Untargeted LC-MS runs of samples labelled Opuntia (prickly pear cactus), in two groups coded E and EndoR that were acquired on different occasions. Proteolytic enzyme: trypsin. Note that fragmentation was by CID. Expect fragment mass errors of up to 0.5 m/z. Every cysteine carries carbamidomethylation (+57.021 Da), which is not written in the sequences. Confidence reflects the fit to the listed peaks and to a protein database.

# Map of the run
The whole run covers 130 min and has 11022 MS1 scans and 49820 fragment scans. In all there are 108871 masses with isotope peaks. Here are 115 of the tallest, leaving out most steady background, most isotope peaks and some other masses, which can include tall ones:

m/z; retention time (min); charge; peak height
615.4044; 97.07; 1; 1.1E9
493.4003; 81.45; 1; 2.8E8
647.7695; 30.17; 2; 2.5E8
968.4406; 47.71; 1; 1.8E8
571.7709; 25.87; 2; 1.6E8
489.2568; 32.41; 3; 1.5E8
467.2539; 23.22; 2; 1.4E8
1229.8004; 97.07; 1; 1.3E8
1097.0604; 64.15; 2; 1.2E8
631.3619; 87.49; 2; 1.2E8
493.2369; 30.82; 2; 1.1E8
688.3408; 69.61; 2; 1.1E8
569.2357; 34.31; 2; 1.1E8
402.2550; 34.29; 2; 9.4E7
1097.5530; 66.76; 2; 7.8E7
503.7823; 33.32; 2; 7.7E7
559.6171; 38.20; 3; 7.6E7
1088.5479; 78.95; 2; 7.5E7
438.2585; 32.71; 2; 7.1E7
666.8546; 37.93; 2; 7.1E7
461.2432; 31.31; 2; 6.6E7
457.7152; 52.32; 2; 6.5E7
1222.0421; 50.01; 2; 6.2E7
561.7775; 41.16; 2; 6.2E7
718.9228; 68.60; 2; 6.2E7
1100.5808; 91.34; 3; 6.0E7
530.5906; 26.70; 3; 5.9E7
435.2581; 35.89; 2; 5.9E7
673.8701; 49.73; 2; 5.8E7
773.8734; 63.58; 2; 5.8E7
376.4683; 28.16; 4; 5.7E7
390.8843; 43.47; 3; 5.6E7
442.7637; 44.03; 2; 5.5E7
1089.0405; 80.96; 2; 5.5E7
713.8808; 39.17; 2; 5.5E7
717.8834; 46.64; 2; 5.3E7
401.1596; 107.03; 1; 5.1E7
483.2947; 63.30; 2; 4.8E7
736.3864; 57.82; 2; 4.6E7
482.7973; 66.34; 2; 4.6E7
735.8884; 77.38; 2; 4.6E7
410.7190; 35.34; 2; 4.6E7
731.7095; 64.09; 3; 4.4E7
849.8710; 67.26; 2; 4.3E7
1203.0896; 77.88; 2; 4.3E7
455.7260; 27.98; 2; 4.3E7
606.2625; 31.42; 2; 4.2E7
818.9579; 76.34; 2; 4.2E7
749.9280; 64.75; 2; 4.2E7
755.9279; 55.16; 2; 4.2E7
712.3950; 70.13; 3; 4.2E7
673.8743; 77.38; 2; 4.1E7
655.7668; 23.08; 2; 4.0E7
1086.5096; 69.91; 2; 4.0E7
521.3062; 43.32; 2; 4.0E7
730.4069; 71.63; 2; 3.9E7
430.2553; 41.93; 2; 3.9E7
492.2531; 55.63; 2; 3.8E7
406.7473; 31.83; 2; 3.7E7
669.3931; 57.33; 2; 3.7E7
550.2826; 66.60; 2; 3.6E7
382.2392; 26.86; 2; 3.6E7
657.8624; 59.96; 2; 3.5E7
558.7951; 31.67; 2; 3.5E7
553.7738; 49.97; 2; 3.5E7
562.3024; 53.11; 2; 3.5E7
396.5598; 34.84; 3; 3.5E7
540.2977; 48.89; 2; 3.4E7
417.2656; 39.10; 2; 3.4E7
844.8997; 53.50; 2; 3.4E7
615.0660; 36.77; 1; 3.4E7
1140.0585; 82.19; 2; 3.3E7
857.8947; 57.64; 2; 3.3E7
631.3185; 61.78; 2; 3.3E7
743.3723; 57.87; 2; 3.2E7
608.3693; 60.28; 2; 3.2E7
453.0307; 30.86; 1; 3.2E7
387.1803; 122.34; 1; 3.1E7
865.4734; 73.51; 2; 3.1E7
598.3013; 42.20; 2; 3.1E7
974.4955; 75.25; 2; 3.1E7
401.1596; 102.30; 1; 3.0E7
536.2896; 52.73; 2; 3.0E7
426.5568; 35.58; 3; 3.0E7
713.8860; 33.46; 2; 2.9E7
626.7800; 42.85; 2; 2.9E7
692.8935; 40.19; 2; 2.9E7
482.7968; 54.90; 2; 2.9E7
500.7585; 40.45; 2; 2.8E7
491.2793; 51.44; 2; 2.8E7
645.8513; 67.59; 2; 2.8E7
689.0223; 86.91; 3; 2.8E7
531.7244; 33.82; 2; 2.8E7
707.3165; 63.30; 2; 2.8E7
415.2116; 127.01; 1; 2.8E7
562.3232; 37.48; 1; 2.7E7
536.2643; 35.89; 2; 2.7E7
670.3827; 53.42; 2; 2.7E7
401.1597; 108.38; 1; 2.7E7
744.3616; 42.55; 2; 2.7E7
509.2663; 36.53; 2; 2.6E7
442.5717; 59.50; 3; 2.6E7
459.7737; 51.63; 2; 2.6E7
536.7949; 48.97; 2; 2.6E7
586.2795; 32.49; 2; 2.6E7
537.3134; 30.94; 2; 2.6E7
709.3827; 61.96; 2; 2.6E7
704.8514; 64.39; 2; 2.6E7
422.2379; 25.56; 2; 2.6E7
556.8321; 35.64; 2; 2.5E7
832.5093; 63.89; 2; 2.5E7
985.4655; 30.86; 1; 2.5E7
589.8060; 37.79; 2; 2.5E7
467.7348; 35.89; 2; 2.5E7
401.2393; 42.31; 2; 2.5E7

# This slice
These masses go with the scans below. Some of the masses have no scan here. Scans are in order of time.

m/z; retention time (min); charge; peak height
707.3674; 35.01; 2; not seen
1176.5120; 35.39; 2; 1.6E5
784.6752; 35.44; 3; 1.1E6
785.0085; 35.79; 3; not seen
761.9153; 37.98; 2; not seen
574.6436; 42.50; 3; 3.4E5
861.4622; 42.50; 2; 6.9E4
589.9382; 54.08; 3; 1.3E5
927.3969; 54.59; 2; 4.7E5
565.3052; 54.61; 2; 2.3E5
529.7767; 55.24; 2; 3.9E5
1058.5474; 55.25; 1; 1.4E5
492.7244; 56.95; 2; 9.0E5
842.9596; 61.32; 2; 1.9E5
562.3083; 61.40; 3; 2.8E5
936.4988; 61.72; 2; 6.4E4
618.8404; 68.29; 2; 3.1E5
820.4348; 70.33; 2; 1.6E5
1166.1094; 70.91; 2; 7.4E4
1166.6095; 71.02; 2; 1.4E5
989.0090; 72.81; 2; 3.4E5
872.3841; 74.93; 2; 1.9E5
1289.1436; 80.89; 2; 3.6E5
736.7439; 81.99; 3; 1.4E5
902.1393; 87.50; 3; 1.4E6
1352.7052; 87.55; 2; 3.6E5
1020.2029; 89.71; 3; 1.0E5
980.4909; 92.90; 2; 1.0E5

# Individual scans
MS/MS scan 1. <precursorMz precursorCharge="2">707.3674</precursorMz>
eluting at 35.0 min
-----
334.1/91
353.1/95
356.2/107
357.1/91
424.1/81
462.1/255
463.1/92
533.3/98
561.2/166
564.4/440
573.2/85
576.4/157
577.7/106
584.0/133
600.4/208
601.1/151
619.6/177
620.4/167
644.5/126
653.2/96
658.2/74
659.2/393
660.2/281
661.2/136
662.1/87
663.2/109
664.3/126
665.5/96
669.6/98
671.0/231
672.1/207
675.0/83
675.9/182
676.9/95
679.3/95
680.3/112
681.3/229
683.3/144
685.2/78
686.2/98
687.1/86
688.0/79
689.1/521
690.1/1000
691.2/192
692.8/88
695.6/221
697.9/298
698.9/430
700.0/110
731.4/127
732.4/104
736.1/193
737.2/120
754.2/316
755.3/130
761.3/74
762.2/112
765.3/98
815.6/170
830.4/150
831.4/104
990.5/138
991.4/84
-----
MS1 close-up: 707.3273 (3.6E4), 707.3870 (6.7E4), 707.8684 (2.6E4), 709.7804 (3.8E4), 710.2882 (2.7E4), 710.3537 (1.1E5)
Fragment assignments: y5+ 573.2; y6+ 644.5; y7+ 731.4; y8+ 830.4; y9+ 990.5; y10++ 564.4; b4+ 424.1; b6+ 683.3; y9+ M+1 991.4
Rank 1: SAQHCVSALLTAR
Posterior probability: 99%

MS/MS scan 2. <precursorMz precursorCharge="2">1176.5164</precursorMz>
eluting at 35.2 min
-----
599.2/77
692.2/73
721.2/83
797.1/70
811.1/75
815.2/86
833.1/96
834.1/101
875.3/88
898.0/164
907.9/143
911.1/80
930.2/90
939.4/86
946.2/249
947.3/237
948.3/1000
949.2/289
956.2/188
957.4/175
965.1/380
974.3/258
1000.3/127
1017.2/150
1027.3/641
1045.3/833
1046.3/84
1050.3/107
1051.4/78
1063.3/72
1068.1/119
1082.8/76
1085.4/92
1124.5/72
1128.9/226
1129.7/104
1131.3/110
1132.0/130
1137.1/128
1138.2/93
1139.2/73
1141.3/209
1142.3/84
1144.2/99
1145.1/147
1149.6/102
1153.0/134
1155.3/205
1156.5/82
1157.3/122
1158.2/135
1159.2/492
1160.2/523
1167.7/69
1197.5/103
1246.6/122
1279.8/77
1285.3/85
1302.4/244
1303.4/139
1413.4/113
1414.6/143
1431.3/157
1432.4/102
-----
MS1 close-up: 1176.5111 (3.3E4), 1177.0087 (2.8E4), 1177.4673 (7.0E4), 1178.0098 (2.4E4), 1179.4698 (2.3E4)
Fragment assignments: y6+ 811.1; y7+ 939.4; y8+ 1068.1; y9+ 1155.3; y10+ 1302.4; y11+ 1431.3; y17++ 1063.3; b6+ 721.2; b10+ 1197.5; b10++ 599.2; y10-NH3+ 1285.3; b9+ or y8-H2O+ 1050.3; b12+ or y11-H2O+ 1413.4; precursor-H2O++ 1167.7; y9+ M+1 1156.5; y10+ M+1 1303.4; y11+ M+1 1432.4
Rank 1: VKSEYNSLEFSEQCTNCEK
Posterior probability: 90%

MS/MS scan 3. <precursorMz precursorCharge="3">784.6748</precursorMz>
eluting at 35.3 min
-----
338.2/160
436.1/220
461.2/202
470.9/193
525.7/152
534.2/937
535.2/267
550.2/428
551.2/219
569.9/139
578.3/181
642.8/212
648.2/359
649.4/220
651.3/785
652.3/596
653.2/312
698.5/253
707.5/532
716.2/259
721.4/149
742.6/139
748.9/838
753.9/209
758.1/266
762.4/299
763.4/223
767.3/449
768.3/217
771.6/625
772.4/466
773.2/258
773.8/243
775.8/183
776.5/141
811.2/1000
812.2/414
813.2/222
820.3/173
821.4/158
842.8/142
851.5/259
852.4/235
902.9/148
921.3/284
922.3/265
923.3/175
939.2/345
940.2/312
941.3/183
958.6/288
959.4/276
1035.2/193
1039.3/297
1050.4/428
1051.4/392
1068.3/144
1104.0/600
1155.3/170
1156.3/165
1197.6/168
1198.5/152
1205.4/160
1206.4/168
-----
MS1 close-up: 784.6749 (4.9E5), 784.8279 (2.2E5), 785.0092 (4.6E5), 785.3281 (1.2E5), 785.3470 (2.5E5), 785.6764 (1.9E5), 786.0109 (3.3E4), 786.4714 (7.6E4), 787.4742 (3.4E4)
Same neutral mass as scan 2, at another charge and at about the same time. Recurring here: that scan's b6+, b10+, y6+, y7+, y8+ and y9+.
Fragment assignments: y3+ 436.1; y4+ 550.2; y5+ 651.3; y6+ 811.2; y7+ 939.2; y8+ 1068.3; y9+ 1155.3; y9++ 578.3; y11++ 716.2; b6+ 721.4; b8+ 921.3; b9+ 1050.4; b9++ 525.7; b10+ 1197.6; b12++ 707.5; b13++ 771.6; b14++ 851.5; b16++ 959.4; b13-H2O++ 762.4; b11++ or y10-H2O++ 642.8; y6+ M+1 812.2; b10+ M+1 1198.5
Rank 1: VKSEYNSLEFSEQCTNCEK
Posterior probability: 99%

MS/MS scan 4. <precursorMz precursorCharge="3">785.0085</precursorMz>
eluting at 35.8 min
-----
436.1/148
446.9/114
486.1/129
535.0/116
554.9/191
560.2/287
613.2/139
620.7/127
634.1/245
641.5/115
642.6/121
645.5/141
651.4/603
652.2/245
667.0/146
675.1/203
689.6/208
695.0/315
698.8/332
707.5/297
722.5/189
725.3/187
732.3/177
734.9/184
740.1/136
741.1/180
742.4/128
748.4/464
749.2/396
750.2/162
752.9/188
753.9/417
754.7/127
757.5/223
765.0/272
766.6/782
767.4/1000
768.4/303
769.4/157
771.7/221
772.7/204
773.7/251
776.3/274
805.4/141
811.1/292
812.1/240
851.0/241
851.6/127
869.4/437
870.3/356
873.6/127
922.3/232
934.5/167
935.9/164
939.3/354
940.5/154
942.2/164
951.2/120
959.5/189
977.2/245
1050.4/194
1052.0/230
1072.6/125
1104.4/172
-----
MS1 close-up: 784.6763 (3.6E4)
Fragment assignments: y3+ 436.1; y5+ 651.4; y6+ 811.1; y7+ 939.3; y14++ 873.6; b9+ 1050.4; b14++ 851.6; y7-NH3+ 922.3; b12++ or y11-H2O++ 707.5; y7+ M+1 940.5
Rank 1: VKSEYNSLEFSEQCTNCEK picked at isotope +1
Posterior probability: 80%
Could also be: other (20%)

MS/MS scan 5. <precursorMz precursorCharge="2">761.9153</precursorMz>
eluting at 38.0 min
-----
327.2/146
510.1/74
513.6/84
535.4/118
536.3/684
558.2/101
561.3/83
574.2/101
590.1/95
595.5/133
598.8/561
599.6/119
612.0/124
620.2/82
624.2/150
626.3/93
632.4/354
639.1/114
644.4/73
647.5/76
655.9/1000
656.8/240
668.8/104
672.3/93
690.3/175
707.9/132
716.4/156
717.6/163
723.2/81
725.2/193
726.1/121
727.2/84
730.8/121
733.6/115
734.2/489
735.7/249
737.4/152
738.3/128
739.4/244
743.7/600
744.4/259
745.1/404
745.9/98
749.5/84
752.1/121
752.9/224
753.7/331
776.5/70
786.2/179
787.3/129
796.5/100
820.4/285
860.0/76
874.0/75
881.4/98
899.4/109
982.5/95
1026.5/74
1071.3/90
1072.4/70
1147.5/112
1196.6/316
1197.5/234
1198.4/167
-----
Fragment assignments: y6+ 558.2; y7+ 672.3; y8+ 786.2; y9+ 899.4; y12+ 1196.6; y12++ 598.8; y13++ 655.9; b3+ 327.2; b6+ 624.2; b7+ 737.4; b5-NH3+ 536.3; precursor-H2O++ 752.9; precursor-NH3++ 753.7; y12+ M+1 1197.5
Rank 1: VINPEAINNPAAATK
Posterior probability: 90%

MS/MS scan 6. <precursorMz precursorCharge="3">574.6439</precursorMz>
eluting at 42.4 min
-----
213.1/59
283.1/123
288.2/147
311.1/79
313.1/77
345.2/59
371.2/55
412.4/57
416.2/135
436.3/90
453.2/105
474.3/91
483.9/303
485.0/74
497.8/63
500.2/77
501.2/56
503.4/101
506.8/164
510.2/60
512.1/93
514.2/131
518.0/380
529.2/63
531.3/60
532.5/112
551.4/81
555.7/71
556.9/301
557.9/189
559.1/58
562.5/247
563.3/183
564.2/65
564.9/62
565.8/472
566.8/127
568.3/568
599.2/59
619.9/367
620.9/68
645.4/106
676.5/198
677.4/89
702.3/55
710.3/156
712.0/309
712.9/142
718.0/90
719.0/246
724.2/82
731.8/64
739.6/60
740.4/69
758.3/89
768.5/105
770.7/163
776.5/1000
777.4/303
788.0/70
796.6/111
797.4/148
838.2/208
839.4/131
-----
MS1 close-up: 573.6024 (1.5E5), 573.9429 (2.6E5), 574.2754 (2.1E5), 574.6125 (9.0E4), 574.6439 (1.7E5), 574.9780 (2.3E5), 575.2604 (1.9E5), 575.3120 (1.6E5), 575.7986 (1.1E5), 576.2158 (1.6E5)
Fragment assignments: y2+ 288.2; y4+ 500.2; y6+ 710.3; y9++ 562.5; y10++ 619.9; y11++ 676.5; y12++ 712.0; y13++ 776.5; y13+++ 518.0; b4+ 371.2; b5+ 483.9; b6+ 599.2; b9++ 506.8; b13++ 718.0; b5+ M+1 485.0
Rank 1: AVEAIDEQRPIPDIR
Posterior probability: 99%

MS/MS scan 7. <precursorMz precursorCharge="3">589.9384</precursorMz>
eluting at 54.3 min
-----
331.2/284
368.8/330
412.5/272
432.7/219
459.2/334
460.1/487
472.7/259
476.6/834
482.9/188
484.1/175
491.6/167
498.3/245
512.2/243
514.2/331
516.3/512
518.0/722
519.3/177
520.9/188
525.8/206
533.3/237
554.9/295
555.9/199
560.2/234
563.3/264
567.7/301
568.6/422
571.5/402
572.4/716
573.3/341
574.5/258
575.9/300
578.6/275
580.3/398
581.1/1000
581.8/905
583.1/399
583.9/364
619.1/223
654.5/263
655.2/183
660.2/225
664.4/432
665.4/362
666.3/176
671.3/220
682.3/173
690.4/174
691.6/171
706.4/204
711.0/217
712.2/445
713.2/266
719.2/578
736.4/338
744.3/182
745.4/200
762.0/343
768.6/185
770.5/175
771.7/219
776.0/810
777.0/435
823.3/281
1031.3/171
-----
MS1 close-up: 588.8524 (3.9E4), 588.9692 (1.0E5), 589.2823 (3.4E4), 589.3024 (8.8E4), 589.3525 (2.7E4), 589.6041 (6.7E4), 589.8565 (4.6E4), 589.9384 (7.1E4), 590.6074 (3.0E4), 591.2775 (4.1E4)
Fragment assignments: y3+ 331.2; y4+ 460.1; y6+ 736.4; y6++ 368.8; y7+ 823.3; y7++ 412.5; y12++ 762.0; b7++ 472.7; b8+ 1031.3; b8++ 516.3; b10++ 654.5; b11++ 719.2; precursor-H2O+++ 583.9
Rank 1: DEWREDLSFEEGVR picked at isotope +1
Posterior probability: 50%
Could also be: other (50%)

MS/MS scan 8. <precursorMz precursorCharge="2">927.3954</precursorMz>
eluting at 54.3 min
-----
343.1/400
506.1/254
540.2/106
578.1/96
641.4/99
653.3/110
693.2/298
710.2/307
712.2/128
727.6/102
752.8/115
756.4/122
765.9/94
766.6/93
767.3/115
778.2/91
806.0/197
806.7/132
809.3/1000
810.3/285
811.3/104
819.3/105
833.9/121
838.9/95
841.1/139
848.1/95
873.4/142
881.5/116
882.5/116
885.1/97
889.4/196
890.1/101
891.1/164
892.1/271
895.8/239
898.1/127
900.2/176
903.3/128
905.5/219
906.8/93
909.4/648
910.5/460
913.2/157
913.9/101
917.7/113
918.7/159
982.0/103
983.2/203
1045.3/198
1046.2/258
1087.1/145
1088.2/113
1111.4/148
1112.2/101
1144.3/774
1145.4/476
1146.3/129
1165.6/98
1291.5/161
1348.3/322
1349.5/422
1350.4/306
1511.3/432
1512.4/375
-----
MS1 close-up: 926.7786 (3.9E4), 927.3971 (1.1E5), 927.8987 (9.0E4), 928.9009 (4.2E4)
Fragment assignments: y4+ 540.2; y5+ 641.4; y6+ 712.2; y7+ 809.3; y9+ 1087.1; y10+ 1144.3; y11+ 1291.5; y12+ 1348.3; y13+ 1511.3; y13++ 756.4; y14++ 806.0; b3+ 343.1; b4+ 506.1; b6+ 710.2; b7+ 767.3; b9+ 1045.3; b6-NH3+ 693.2; b8-NH3+ 913.2; y7+ M+1 810.3; y9+ M+1 1088.2; y10+ M+1 1145.4; y13+ M+1 1512.4
Rank 1: NEVYGFGYDPATDDYK
Posterior probability: 99%

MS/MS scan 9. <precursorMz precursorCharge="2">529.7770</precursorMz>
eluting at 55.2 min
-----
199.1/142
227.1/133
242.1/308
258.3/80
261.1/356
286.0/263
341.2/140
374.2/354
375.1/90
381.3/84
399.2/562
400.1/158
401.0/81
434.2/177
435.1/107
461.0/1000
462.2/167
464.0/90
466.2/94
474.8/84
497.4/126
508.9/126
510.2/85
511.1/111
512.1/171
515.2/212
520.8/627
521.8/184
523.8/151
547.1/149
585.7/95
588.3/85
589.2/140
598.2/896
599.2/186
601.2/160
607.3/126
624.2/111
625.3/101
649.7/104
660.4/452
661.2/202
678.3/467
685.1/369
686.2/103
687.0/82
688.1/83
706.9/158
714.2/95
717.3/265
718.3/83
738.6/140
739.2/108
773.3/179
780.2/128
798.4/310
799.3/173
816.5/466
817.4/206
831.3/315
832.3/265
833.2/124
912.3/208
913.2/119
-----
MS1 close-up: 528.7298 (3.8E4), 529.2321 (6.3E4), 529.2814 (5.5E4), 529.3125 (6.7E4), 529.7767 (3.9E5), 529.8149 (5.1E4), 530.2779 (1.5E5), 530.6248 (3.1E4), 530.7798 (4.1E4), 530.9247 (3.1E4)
Fragment assignments: y2+ 261.1; y3+ 374.2; y4+ 461.0; y6+ 660.4; y7+ 773.3; b3+ 286.0; b4+ 399.2; b6+ 598.2; b7+ 685.1; b8+ 798.4; b9+ 912.3; y5-NH3+ 515.2; b5-NH3+ 510.2; a3+ 258.3; precursor-H2O++ 520.8; y3+ M+1 375.1; b4+ M+1 400.1; y4+ M+1 462.2; b6+ M+1 599.2; y6+ M+1 661.2; b7+ M+1 686.2; b8+ M+1 799.3; b9+ M+1 913.2
Rank 1: DGLLQASLNQ
Posterior probability: 99%

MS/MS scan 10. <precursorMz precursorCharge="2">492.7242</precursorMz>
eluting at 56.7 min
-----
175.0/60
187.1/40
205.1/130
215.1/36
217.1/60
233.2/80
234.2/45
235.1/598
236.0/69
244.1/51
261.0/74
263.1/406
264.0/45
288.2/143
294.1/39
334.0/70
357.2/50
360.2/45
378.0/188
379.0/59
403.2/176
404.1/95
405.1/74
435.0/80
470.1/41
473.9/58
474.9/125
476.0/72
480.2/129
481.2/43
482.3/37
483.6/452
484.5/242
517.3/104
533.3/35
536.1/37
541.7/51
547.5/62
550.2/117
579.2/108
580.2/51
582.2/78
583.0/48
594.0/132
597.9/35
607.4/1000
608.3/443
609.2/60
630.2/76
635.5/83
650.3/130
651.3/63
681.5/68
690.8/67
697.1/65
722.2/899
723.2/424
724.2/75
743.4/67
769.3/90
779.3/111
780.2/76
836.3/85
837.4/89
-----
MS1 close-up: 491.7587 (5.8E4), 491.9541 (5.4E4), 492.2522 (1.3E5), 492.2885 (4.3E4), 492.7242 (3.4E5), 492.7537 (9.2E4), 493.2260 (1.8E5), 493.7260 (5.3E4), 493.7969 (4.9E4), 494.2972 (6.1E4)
Fragment assignments: y1+ 175.0; y2+ 288.2; y3+ 403.2; y4+ 550.2; y5+ 607.4; y6+ 722.2; b2+ 263.1; b3+ 378.0; b4+ 435.0; b5+ 582.2; b6+ 697.1; y4-NH3+ 533.3; a2+ 235.1; precursor-H2O++ 483.6; b3+ M+1 379.0; y5+ M+1 608.3; y6+ M+1 723.2
Rank 1: DFDGFDLR
Posterior probability: 90%

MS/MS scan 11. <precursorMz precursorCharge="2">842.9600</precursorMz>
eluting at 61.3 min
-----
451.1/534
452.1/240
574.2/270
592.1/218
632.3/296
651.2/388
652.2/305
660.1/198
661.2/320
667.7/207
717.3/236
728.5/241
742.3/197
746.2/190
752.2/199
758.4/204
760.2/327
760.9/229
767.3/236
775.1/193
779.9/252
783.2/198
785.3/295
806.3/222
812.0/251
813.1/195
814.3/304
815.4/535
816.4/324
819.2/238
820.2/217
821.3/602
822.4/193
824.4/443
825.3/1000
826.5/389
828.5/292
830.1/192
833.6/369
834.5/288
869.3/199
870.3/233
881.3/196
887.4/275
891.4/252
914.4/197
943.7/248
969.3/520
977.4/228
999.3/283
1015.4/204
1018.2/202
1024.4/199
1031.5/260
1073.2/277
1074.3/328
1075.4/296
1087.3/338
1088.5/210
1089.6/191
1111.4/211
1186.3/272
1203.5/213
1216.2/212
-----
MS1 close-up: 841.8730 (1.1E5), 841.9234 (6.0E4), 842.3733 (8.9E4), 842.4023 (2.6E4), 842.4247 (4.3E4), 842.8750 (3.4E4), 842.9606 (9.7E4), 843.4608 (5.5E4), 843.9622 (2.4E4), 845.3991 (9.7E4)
Fragment assignments: y5+ 574.2; y7+ 758.4; y8+ 887.4; y9+ 1015.4; b10+ 1111.4; precursor-H2O++ 833.6
Rank 1: KVEAELQEALANLEK
Posterior probability: 90%

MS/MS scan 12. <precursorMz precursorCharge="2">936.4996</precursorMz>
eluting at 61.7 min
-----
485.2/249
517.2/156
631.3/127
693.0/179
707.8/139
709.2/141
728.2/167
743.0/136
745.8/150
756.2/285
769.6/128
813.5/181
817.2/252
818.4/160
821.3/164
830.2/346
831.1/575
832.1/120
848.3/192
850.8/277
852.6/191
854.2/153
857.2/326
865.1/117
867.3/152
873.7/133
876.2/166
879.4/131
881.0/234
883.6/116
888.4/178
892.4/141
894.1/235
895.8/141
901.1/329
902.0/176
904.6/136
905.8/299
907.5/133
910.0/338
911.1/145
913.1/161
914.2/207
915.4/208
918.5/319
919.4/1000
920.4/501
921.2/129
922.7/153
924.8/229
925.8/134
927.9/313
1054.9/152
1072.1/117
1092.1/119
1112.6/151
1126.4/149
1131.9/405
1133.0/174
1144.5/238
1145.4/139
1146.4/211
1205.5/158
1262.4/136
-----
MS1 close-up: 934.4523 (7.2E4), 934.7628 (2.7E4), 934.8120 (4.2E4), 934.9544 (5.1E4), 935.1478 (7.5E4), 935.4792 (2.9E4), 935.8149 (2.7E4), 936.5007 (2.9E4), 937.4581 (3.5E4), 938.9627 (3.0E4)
Fragment assignments: y10+ 1144.5; precursor-H2O++ 927.9; y10+ M+1 1145.4
Rank 1: IVCQQVNVNSLEEVIK
Posterior probability: 60%
Could also be: other (40%)

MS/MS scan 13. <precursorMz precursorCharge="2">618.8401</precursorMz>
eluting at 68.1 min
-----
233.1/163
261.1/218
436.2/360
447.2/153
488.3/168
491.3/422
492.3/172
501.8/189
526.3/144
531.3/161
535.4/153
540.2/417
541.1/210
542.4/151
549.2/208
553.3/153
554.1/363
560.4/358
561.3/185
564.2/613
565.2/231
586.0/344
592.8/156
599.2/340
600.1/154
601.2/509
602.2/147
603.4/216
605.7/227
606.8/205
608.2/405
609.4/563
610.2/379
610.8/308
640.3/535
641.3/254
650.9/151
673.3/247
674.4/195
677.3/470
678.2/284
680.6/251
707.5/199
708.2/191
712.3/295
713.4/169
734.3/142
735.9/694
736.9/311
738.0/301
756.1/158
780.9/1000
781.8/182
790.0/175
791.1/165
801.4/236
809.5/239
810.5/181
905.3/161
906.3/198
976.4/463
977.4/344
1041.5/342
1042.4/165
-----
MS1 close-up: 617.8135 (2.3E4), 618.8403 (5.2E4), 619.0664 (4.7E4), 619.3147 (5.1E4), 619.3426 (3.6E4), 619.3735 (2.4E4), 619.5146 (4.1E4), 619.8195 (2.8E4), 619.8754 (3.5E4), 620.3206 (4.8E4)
Fragment assignments: y3+ 436.2; y4+ 564.2; y5+ 677.3; y7+ 905.3; y8+ 976.4; b2+ 261.1; b4+ 447.2; b5+ 560.4; b6+ 673.3; b7+ 801.4; a2+ 233.1; precursor-H2O++ 609.4; precursor-NH3++ 610.8; y4+ M+1 565.2; y8+ M+1 977.4
Rank 1: FLADLIQFNR
Posterior probability: 99%

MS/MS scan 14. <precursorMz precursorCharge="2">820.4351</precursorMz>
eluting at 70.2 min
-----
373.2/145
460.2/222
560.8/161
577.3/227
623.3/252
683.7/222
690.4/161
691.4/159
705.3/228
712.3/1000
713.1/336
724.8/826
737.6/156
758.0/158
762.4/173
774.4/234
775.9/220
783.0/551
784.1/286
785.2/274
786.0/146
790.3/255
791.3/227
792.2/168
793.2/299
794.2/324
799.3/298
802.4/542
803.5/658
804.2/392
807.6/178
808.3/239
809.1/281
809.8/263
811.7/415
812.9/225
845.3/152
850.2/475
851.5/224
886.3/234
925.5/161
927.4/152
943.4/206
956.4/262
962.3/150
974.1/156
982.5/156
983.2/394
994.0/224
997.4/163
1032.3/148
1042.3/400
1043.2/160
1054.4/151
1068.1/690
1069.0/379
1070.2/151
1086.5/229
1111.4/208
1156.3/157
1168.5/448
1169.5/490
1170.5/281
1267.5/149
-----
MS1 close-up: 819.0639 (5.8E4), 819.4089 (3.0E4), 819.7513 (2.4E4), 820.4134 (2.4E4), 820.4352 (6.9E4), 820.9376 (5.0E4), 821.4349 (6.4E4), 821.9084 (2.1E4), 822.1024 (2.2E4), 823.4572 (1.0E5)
Fragment assignments: y4+ 460.2; y5+ 623.3; y7+ 793.2; y8+ 850.2; y9+ 997.4; y10+ 1054.4; y11+ 1111.4; y12+ 1168.5; y13+ 1267.5; b3+ 373.2; b8+ 790.3; b10-H2O+ 886.3; precursor-H2O++ 811.7
Rank 1: VCIVGGGFGGLYTALR
Posterior probability: 99%

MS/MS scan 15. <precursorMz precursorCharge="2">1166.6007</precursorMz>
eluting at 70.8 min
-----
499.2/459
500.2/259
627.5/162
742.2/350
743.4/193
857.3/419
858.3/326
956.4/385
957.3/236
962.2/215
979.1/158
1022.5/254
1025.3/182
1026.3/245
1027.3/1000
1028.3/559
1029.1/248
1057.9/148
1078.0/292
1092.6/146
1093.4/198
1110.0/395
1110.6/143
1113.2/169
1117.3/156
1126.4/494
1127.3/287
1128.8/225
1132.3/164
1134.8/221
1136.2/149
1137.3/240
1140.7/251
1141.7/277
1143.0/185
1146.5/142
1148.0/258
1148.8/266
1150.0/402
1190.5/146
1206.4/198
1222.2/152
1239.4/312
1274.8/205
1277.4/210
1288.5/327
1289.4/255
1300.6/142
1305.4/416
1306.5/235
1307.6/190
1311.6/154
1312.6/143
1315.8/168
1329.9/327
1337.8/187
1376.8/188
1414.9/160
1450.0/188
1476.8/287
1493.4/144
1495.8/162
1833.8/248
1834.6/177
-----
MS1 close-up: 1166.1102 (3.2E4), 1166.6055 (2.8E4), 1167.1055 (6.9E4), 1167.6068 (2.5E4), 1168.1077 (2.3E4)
Fragment assignments: y4+ 499.2; y7+ 742.2; y8+ 857.3; y9+ 956.4; y10+ 1027.3; y11+ 1126.4; y12+ 1239.4; b8+ 1022.5; b9+ 1093.4; b10+ 1206.4; b11+ 1305.4; b17+ 1833.8; b11-NH3+ 1288.5; y7+ M+1 743.4; y9+ M+1 957.3; y10+ M+1 1028.3; y11+ M+1 1127.3; b11-NH3+ M+1 1289.4; b11+ M+1 1306.5
Rank 1: FDYILNQQALVAVDN(deam)GAPINR
Posterior probability: 90%

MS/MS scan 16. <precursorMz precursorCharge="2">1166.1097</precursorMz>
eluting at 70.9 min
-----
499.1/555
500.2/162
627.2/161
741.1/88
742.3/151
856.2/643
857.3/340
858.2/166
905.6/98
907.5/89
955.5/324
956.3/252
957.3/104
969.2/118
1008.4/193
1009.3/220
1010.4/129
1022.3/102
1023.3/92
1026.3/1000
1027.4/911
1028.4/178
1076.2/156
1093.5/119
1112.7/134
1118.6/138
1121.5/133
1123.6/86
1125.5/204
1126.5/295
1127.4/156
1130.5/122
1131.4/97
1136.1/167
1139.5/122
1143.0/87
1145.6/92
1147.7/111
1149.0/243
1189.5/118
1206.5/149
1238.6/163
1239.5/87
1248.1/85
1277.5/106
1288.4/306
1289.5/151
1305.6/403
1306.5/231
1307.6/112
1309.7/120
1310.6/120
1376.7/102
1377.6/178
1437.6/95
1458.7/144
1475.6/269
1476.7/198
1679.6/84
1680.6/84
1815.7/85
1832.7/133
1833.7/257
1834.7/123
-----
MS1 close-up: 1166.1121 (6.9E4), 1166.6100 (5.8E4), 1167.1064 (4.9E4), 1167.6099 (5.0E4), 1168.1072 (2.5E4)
Against scan 15, this peptide measures about 0.98 Da lighter. Recurring here: that scan's b8+, b9+, b10+, b11+ and y4+.
Fragment assignments: y4+ 499.1; y6+ 627.2; y7+ 741.1; y8+ 856.2; y9+ 955.5; y10+ 1026.3; y11+ 1125.5; y12+ 1238.6; y13+ 1309.7; y14+ 1437.6; y16+ 1679.6; b8+ 1022.3; b9+ 1093.5; b10+ 1206.5; b11+ 1305.6; b12+ 1376.7; b13+ 1475.6; b17+ 1832.7; y10-H2O+ 1008.4; y10-NH3+ 1009.3; b10-NH3+ 1189.5; b13-NH3+ 1458.7; b17-NH3+ 1815.7; y4+ M+1 500.2; y8+ M+1 857.3; y9+ M+1 956.3; y10-NH3+ M+1 1010.4; y12+ M+1 1239.5; b11+ M+1 1306.5; y13+ M+1 1310.6; b13+ M+1 1476.7; y16+ M+1 1680.6
Rank 1: FDYILNQQALVAVDNGAPINR
Posterior probability: 99%

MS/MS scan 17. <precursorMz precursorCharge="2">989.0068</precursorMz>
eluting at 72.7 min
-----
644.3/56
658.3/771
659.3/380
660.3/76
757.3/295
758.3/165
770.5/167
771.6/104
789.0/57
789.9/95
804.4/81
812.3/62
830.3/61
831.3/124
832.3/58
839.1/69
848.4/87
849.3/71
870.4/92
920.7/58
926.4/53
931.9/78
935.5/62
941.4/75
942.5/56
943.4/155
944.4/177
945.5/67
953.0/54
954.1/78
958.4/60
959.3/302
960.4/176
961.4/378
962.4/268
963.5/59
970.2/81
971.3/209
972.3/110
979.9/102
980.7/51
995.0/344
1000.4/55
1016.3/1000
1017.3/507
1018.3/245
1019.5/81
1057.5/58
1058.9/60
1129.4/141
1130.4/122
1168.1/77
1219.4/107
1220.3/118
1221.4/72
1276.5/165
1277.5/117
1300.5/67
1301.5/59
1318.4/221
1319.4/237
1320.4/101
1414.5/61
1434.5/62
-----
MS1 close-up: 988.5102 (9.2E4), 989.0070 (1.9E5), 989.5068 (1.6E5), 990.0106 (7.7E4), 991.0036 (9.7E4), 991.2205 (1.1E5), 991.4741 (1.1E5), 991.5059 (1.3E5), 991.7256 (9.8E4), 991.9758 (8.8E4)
Fragment assignments: y8+ 959.3; y9+ 1016.3; y10+ 1129.4; y11+ 1276.5; y13+ 1434.5; b8+ 848.4; b9+ 961.4; y8-H2O+ 941.4; b8-H2O+ 830.3; b8-NH3+ 831.3; b9-H2O+ 943.4; b9-NH3+ 944.4; b10-H2O+ 1000.4; precursor-H2O++ 979.9; b8-NH3+ M+1 832.3; y8-H2O+ M+1 942.5; b9-NH3+ M+1 945.5; y8+ M+1 960.4; b9+ M+1 962.4; y9+ M+1 1017.3; y10+ M+1 1130.4; y11+ M+1 1277.5
Rank 1: QLAVMSAFLGPDQLETEK
Posterior probability: 90%

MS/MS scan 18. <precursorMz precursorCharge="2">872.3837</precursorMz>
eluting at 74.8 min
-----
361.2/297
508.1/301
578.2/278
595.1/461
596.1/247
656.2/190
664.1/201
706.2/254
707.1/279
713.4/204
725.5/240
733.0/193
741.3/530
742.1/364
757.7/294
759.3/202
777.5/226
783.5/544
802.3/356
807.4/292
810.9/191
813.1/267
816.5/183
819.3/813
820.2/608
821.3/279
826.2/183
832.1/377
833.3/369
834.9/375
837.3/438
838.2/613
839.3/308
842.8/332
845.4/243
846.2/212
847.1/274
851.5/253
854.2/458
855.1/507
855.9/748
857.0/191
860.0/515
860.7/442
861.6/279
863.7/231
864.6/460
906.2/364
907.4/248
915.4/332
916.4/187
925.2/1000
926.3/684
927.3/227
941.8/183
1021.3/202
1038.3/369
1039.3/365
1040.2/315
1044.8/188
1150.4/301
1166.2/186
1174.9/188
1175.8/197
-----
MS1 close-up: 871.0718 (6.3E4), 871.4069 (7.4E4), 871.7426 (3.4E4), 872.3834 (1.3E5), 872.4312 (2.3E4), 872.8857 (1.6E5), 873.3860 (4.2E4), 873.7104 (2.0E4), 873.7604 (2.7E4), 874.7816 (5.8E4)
Fragment assignments: y4+ 508.1; y5+ 595.1; y7+ 838.2; y8+ 925.2; y9+ 1038.3; y10+ 1166.2; y12++ 741.3; b4+ 578.2; b5+ 706.2; b6+ 819.3; b7+ 906.2; b8+ or y9-NH3+ 1021.3; y7+ M+1 839.3; y8+ M+1 926.3
Rank 1: DFWEQLSDQSFDAR
Posterior probability: 99%

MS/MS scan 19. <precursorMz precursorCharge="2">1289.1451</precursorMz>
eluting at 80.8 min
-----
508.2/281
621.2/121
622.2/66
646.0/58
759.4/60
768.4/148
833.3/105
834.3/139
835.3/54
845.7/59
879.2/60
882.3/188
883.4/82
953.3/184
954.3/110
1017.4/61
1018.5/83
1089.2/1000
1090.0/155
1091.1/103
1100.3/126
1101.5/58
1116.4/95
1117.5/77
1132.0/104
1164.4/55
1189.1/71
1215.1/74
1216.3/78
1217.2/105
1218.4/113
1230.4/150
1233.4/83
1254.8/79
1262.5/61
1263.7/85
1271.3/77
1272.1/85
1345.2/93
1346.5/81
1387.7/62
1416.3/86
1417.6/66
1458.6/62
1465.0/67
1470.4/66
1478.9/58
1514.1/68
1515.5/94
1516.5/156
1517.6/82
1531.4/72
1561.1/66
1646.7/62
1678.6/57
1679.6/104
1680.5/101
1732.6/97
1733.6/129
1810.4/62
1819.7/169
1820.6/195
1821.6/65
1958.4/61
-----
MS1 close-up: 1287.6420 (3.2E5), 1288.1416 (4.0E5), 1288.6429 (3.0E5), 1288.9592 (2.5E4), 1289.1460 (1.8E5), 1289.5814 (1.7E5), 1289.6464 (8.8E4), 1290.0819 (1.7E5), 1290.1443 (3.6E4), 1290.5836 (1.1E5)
Fragment assignments: y7+ 759.4; y9+ 1017.4; y12+ 1387.7; y14++ 833.3; b4+ 508.2; b5+ 621.2; b11+ 1346.5; b5+ M+1 622.2
Rank 1: RTYSLGSFDYRVDEEVEAVVSR
Posterior probability: 35%
Could also be: other (65%)

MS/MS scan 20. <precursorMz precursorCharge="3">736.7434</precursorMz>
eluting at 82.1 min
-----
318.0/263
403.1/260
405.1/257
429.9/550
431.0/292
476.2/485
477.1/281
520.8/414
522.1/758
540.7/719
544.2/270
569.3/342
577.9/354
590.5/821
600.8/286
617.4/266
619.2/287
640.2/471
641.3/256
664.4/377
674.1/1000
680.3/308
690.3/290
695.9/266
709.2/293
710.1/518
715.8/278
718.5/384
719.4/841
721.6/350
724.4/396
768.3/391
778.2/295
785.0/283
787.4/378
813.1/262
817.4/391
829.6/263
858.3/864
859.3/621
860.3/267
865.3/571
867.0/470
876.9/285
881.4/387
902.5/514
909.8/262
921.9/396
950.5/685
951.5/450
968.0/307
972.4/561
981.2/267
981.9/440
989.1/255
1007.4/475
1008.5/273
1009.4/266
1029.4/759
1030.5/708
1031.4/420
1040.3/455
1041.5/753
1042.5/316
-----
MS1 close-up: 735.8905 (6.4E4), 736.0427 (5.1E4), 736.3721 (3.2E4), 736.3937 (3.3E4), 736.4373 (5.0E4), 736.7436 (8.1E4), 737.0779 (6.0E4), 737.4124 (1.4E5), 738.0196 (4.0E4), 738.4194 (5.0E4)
Fragment assignments: y3+ 405.1; y4+ 476.2; y6+ 690.3; y8+ 858.3; y9+ 972.4; y10+ 1029.4; y14++ 664.4; y17++ 785.0; y19++ 876.9; b6+ 569.3; b7+ 640.2; b9+ 768.3; b10+ 881.4; b13++ 540.7; b14++ 590.5; b15++ 619.2; b17++ 724.4; b19++ 817.4; b20++ 867.0; b21++ 902.5; b22++ 968.0; b7+ M+1 641.3
Rank 1: ITAGLIAGAIGAAVGNPADVAMVR
Posterior probability: 99%

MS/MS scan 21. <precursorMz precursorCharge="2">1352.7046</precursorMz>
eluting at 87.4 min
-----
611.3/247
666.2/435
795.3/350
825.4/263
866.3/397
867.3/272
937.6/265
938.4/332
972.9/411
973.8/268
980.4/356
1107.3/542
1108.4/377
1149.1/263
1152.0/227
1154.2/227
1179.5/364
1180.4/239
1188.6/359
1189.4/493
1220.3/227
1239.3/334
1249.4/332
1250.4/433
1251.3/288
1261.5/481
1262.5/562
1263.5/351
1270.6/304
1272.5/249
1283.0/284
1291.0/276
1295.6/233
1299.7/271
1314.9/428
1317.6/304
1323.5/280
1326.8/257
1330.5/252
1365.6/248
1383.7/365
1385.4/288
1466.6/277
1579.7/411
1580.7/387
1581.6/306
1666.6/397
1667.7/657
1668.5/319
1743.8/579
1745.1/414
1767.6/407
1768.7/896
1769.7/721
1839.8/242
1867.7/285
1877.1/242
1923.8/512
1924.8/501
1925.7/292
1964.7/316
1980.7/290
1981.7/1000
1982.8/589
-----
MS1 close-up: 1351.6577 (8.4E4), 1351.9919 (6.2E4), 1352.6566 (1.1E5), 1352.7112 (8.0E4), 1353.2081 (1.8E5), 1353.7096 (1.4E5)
Fragment assignments: y6+ 666.2; y7+ 795.3; y8+ 866.3; y12+ 1249.4; y15+ 1579.7; y16+ 1666.6; y17+ 1767.6; y19+ 1923.8; y20+ 1980.7; b6+ 611.3; b10+ 937.6; b14-NH3+ 1323.5; y8+ M+1 867.3; y15+ M+1 1580.7; y19+ M+1 1924.8
Rank 1: LDGLVIIGGVTSNTDAAQLAETFAEAK
Posterior probability: 90%

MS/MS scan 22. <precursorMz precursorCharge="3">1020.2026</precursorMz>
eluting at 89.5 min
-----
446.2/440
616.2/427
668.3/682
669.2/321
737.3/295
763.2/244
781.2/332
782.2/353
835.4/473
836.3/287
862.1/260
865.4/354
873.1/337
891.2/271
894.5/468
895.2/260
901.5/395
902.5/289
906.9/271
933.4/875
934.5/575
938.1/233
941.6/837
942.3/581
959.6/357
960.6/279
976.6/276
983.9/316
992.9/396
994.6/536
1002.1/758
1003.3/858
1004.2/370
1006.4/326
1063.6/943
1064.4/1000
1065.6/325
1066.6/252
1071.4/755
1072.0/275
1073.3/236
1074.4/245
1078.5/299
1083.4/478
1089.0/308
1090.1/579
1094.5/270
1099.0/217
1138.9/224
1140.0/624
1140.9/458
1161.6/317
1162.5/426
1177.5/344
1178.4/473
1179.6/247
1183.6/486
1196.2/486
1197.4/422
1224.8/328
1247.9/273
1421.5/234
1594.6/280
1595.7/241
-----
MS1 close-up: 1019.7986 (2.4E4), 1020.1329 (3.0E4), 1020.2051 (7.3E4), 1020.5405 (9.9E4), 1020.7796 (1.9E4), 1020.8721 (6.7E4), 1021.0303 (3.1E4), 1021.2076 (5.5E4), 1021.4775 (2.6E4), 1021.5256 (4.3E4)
Fragment assignments: y5+ 668.3; y6+ 781.2; y7+ 894.5; y9+ 1094.5; y14++ 835.4; y16++ 941.6; y18++ 1063.6; y20++ 1161.6; b7+ 737.3; b9+ 933.4; b11+ 1177.5; b17++ 901.5; b20++ 1083.4; b21++ 1140.0; b22++ 1196.2; b23++ 1224.8; y8-NH3+ or y26-H2O+++ 976.6; b20-H2O++ or b20-NH3++ 1074.4; y5+ M+1 669.2; b9+ M+1 934.5
Rank 1: ILSRPGIPVPFPDPAEDYTVLIGDWYK
Posterior probability: 90%

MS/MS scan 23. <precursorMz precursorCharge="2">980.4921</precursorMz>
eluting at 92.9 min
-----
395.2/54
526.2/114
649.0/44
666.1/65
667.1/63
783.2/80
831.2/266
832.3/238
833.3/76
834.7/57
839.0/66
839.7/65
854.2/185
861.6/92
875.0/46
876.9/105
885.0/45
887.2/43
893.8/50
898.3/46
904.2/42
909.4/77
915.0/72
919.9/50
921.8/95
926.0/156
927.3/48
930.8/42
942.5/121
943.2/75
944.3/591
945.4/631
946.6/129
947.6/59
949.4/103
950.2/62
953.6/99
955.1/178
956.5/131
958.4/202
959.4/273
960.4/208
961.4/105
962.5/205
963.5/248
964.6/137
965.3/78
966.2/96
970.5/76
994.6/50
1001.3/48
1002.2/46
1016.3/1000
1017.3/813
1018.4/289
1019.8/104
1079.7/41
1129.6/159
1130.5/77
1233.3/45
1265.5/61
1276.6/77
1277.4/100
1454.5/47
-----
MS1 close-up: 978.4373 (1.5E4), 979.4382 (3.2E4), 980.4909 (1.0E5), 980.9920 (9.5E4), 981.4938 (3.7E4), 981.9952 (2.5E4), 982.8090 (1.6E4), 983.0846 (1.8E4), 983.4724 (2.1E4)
Compared with scan 17, this peptide measures about 17.03 Da lighter. Recurring here: that scan's y8+, y9+, y10+ and y11+. Shifted by that mass: scan 17's b8+ to 831.2, b9+ to 944.3.
Fragment assignments: y8+ 959.4; y9+ 1016.3; y10+ 1129.6; y11+ 1276.6; y14++ 783.2; b4+ 395.2; b5+ 526.2; b8+ 831.2; b9+ 944.3; b10+ 1001.3; b14+ 1454.5; b7-H2O+ 666.1; b9-NH3+ 927.3; y8+ M+1 960.4; y9+ M+1 1017.3; y10+ M+1 1130.5
Rank 1: (pyro)-QLAVMSAFLGPDQLETEK
Posterior probability: 90%

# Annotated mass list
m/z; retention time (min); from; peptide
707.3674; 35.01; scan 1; SAQHCVSALLTAR
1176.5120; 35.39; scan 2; VKSEYNSLEFSEQCTNCEK
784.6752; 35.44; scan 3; VKSEYNSLEFSEQCTNCEK
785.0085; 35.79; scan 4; VKSEYNSLEFSEQCTNCEK picked at isotope +1 (uncertain)
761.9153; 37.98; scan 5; VINPEAINNPAAATK
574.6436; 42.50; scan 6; AVEAIDEQRPIPDIR
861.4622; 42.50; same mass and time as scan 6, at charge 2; AVEAIDEQRPIPDIR
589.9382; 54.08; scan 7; DEWREDLSFEEGVR picked at isotope +1 (only a guess)
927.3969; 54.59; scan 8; NEVYGFGYDPATDDYK
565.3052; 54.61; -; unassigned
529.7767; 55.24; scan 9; DGLLQASLNQ
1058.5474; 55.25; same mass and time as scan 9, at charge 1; DGLLQASLNQ
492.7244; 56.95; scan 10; DFDGFDLR
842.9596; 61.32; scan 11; KVEAELQEALANLEK
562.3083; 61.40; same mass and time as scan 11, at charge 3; KVEAELQEALANLEK
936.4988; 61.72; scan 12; IVCQQVNVNSLEEVIK (uncertain)
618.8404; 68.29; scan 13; FLADLIQFNR
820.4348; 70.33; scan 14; VCIVGGGFGGLYTALR
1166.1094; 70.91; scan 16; FDYILNQQALVAVDNGAPINR
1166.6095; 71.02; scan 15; FDYILNQQALVAVDN(deam)GAPINR
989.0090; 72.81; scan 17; QLAVMSAFLGPDQLETEK
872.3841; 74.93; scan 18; DFWEQLSDQSFDAR
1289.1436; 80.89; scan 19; RTYSLGSFDYRVDEEVEAVVSR (only a guess)
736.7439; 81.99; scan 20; ITAGLIAGAIGAAVGNPADVAMVR
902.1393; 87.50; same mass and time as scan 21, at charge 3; LDGLVIIGGVTSNTDAAQLAETFAEAK
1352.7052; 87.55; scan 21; LDGLVIIGGVTSNTDAAQLAETFAEAK
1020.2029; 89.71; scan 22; ILSRPGIPVPFPDPAEDYTVLIGDWYK
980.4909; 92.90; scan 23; (pyro)-QLAVMSAFLGPDQLETEK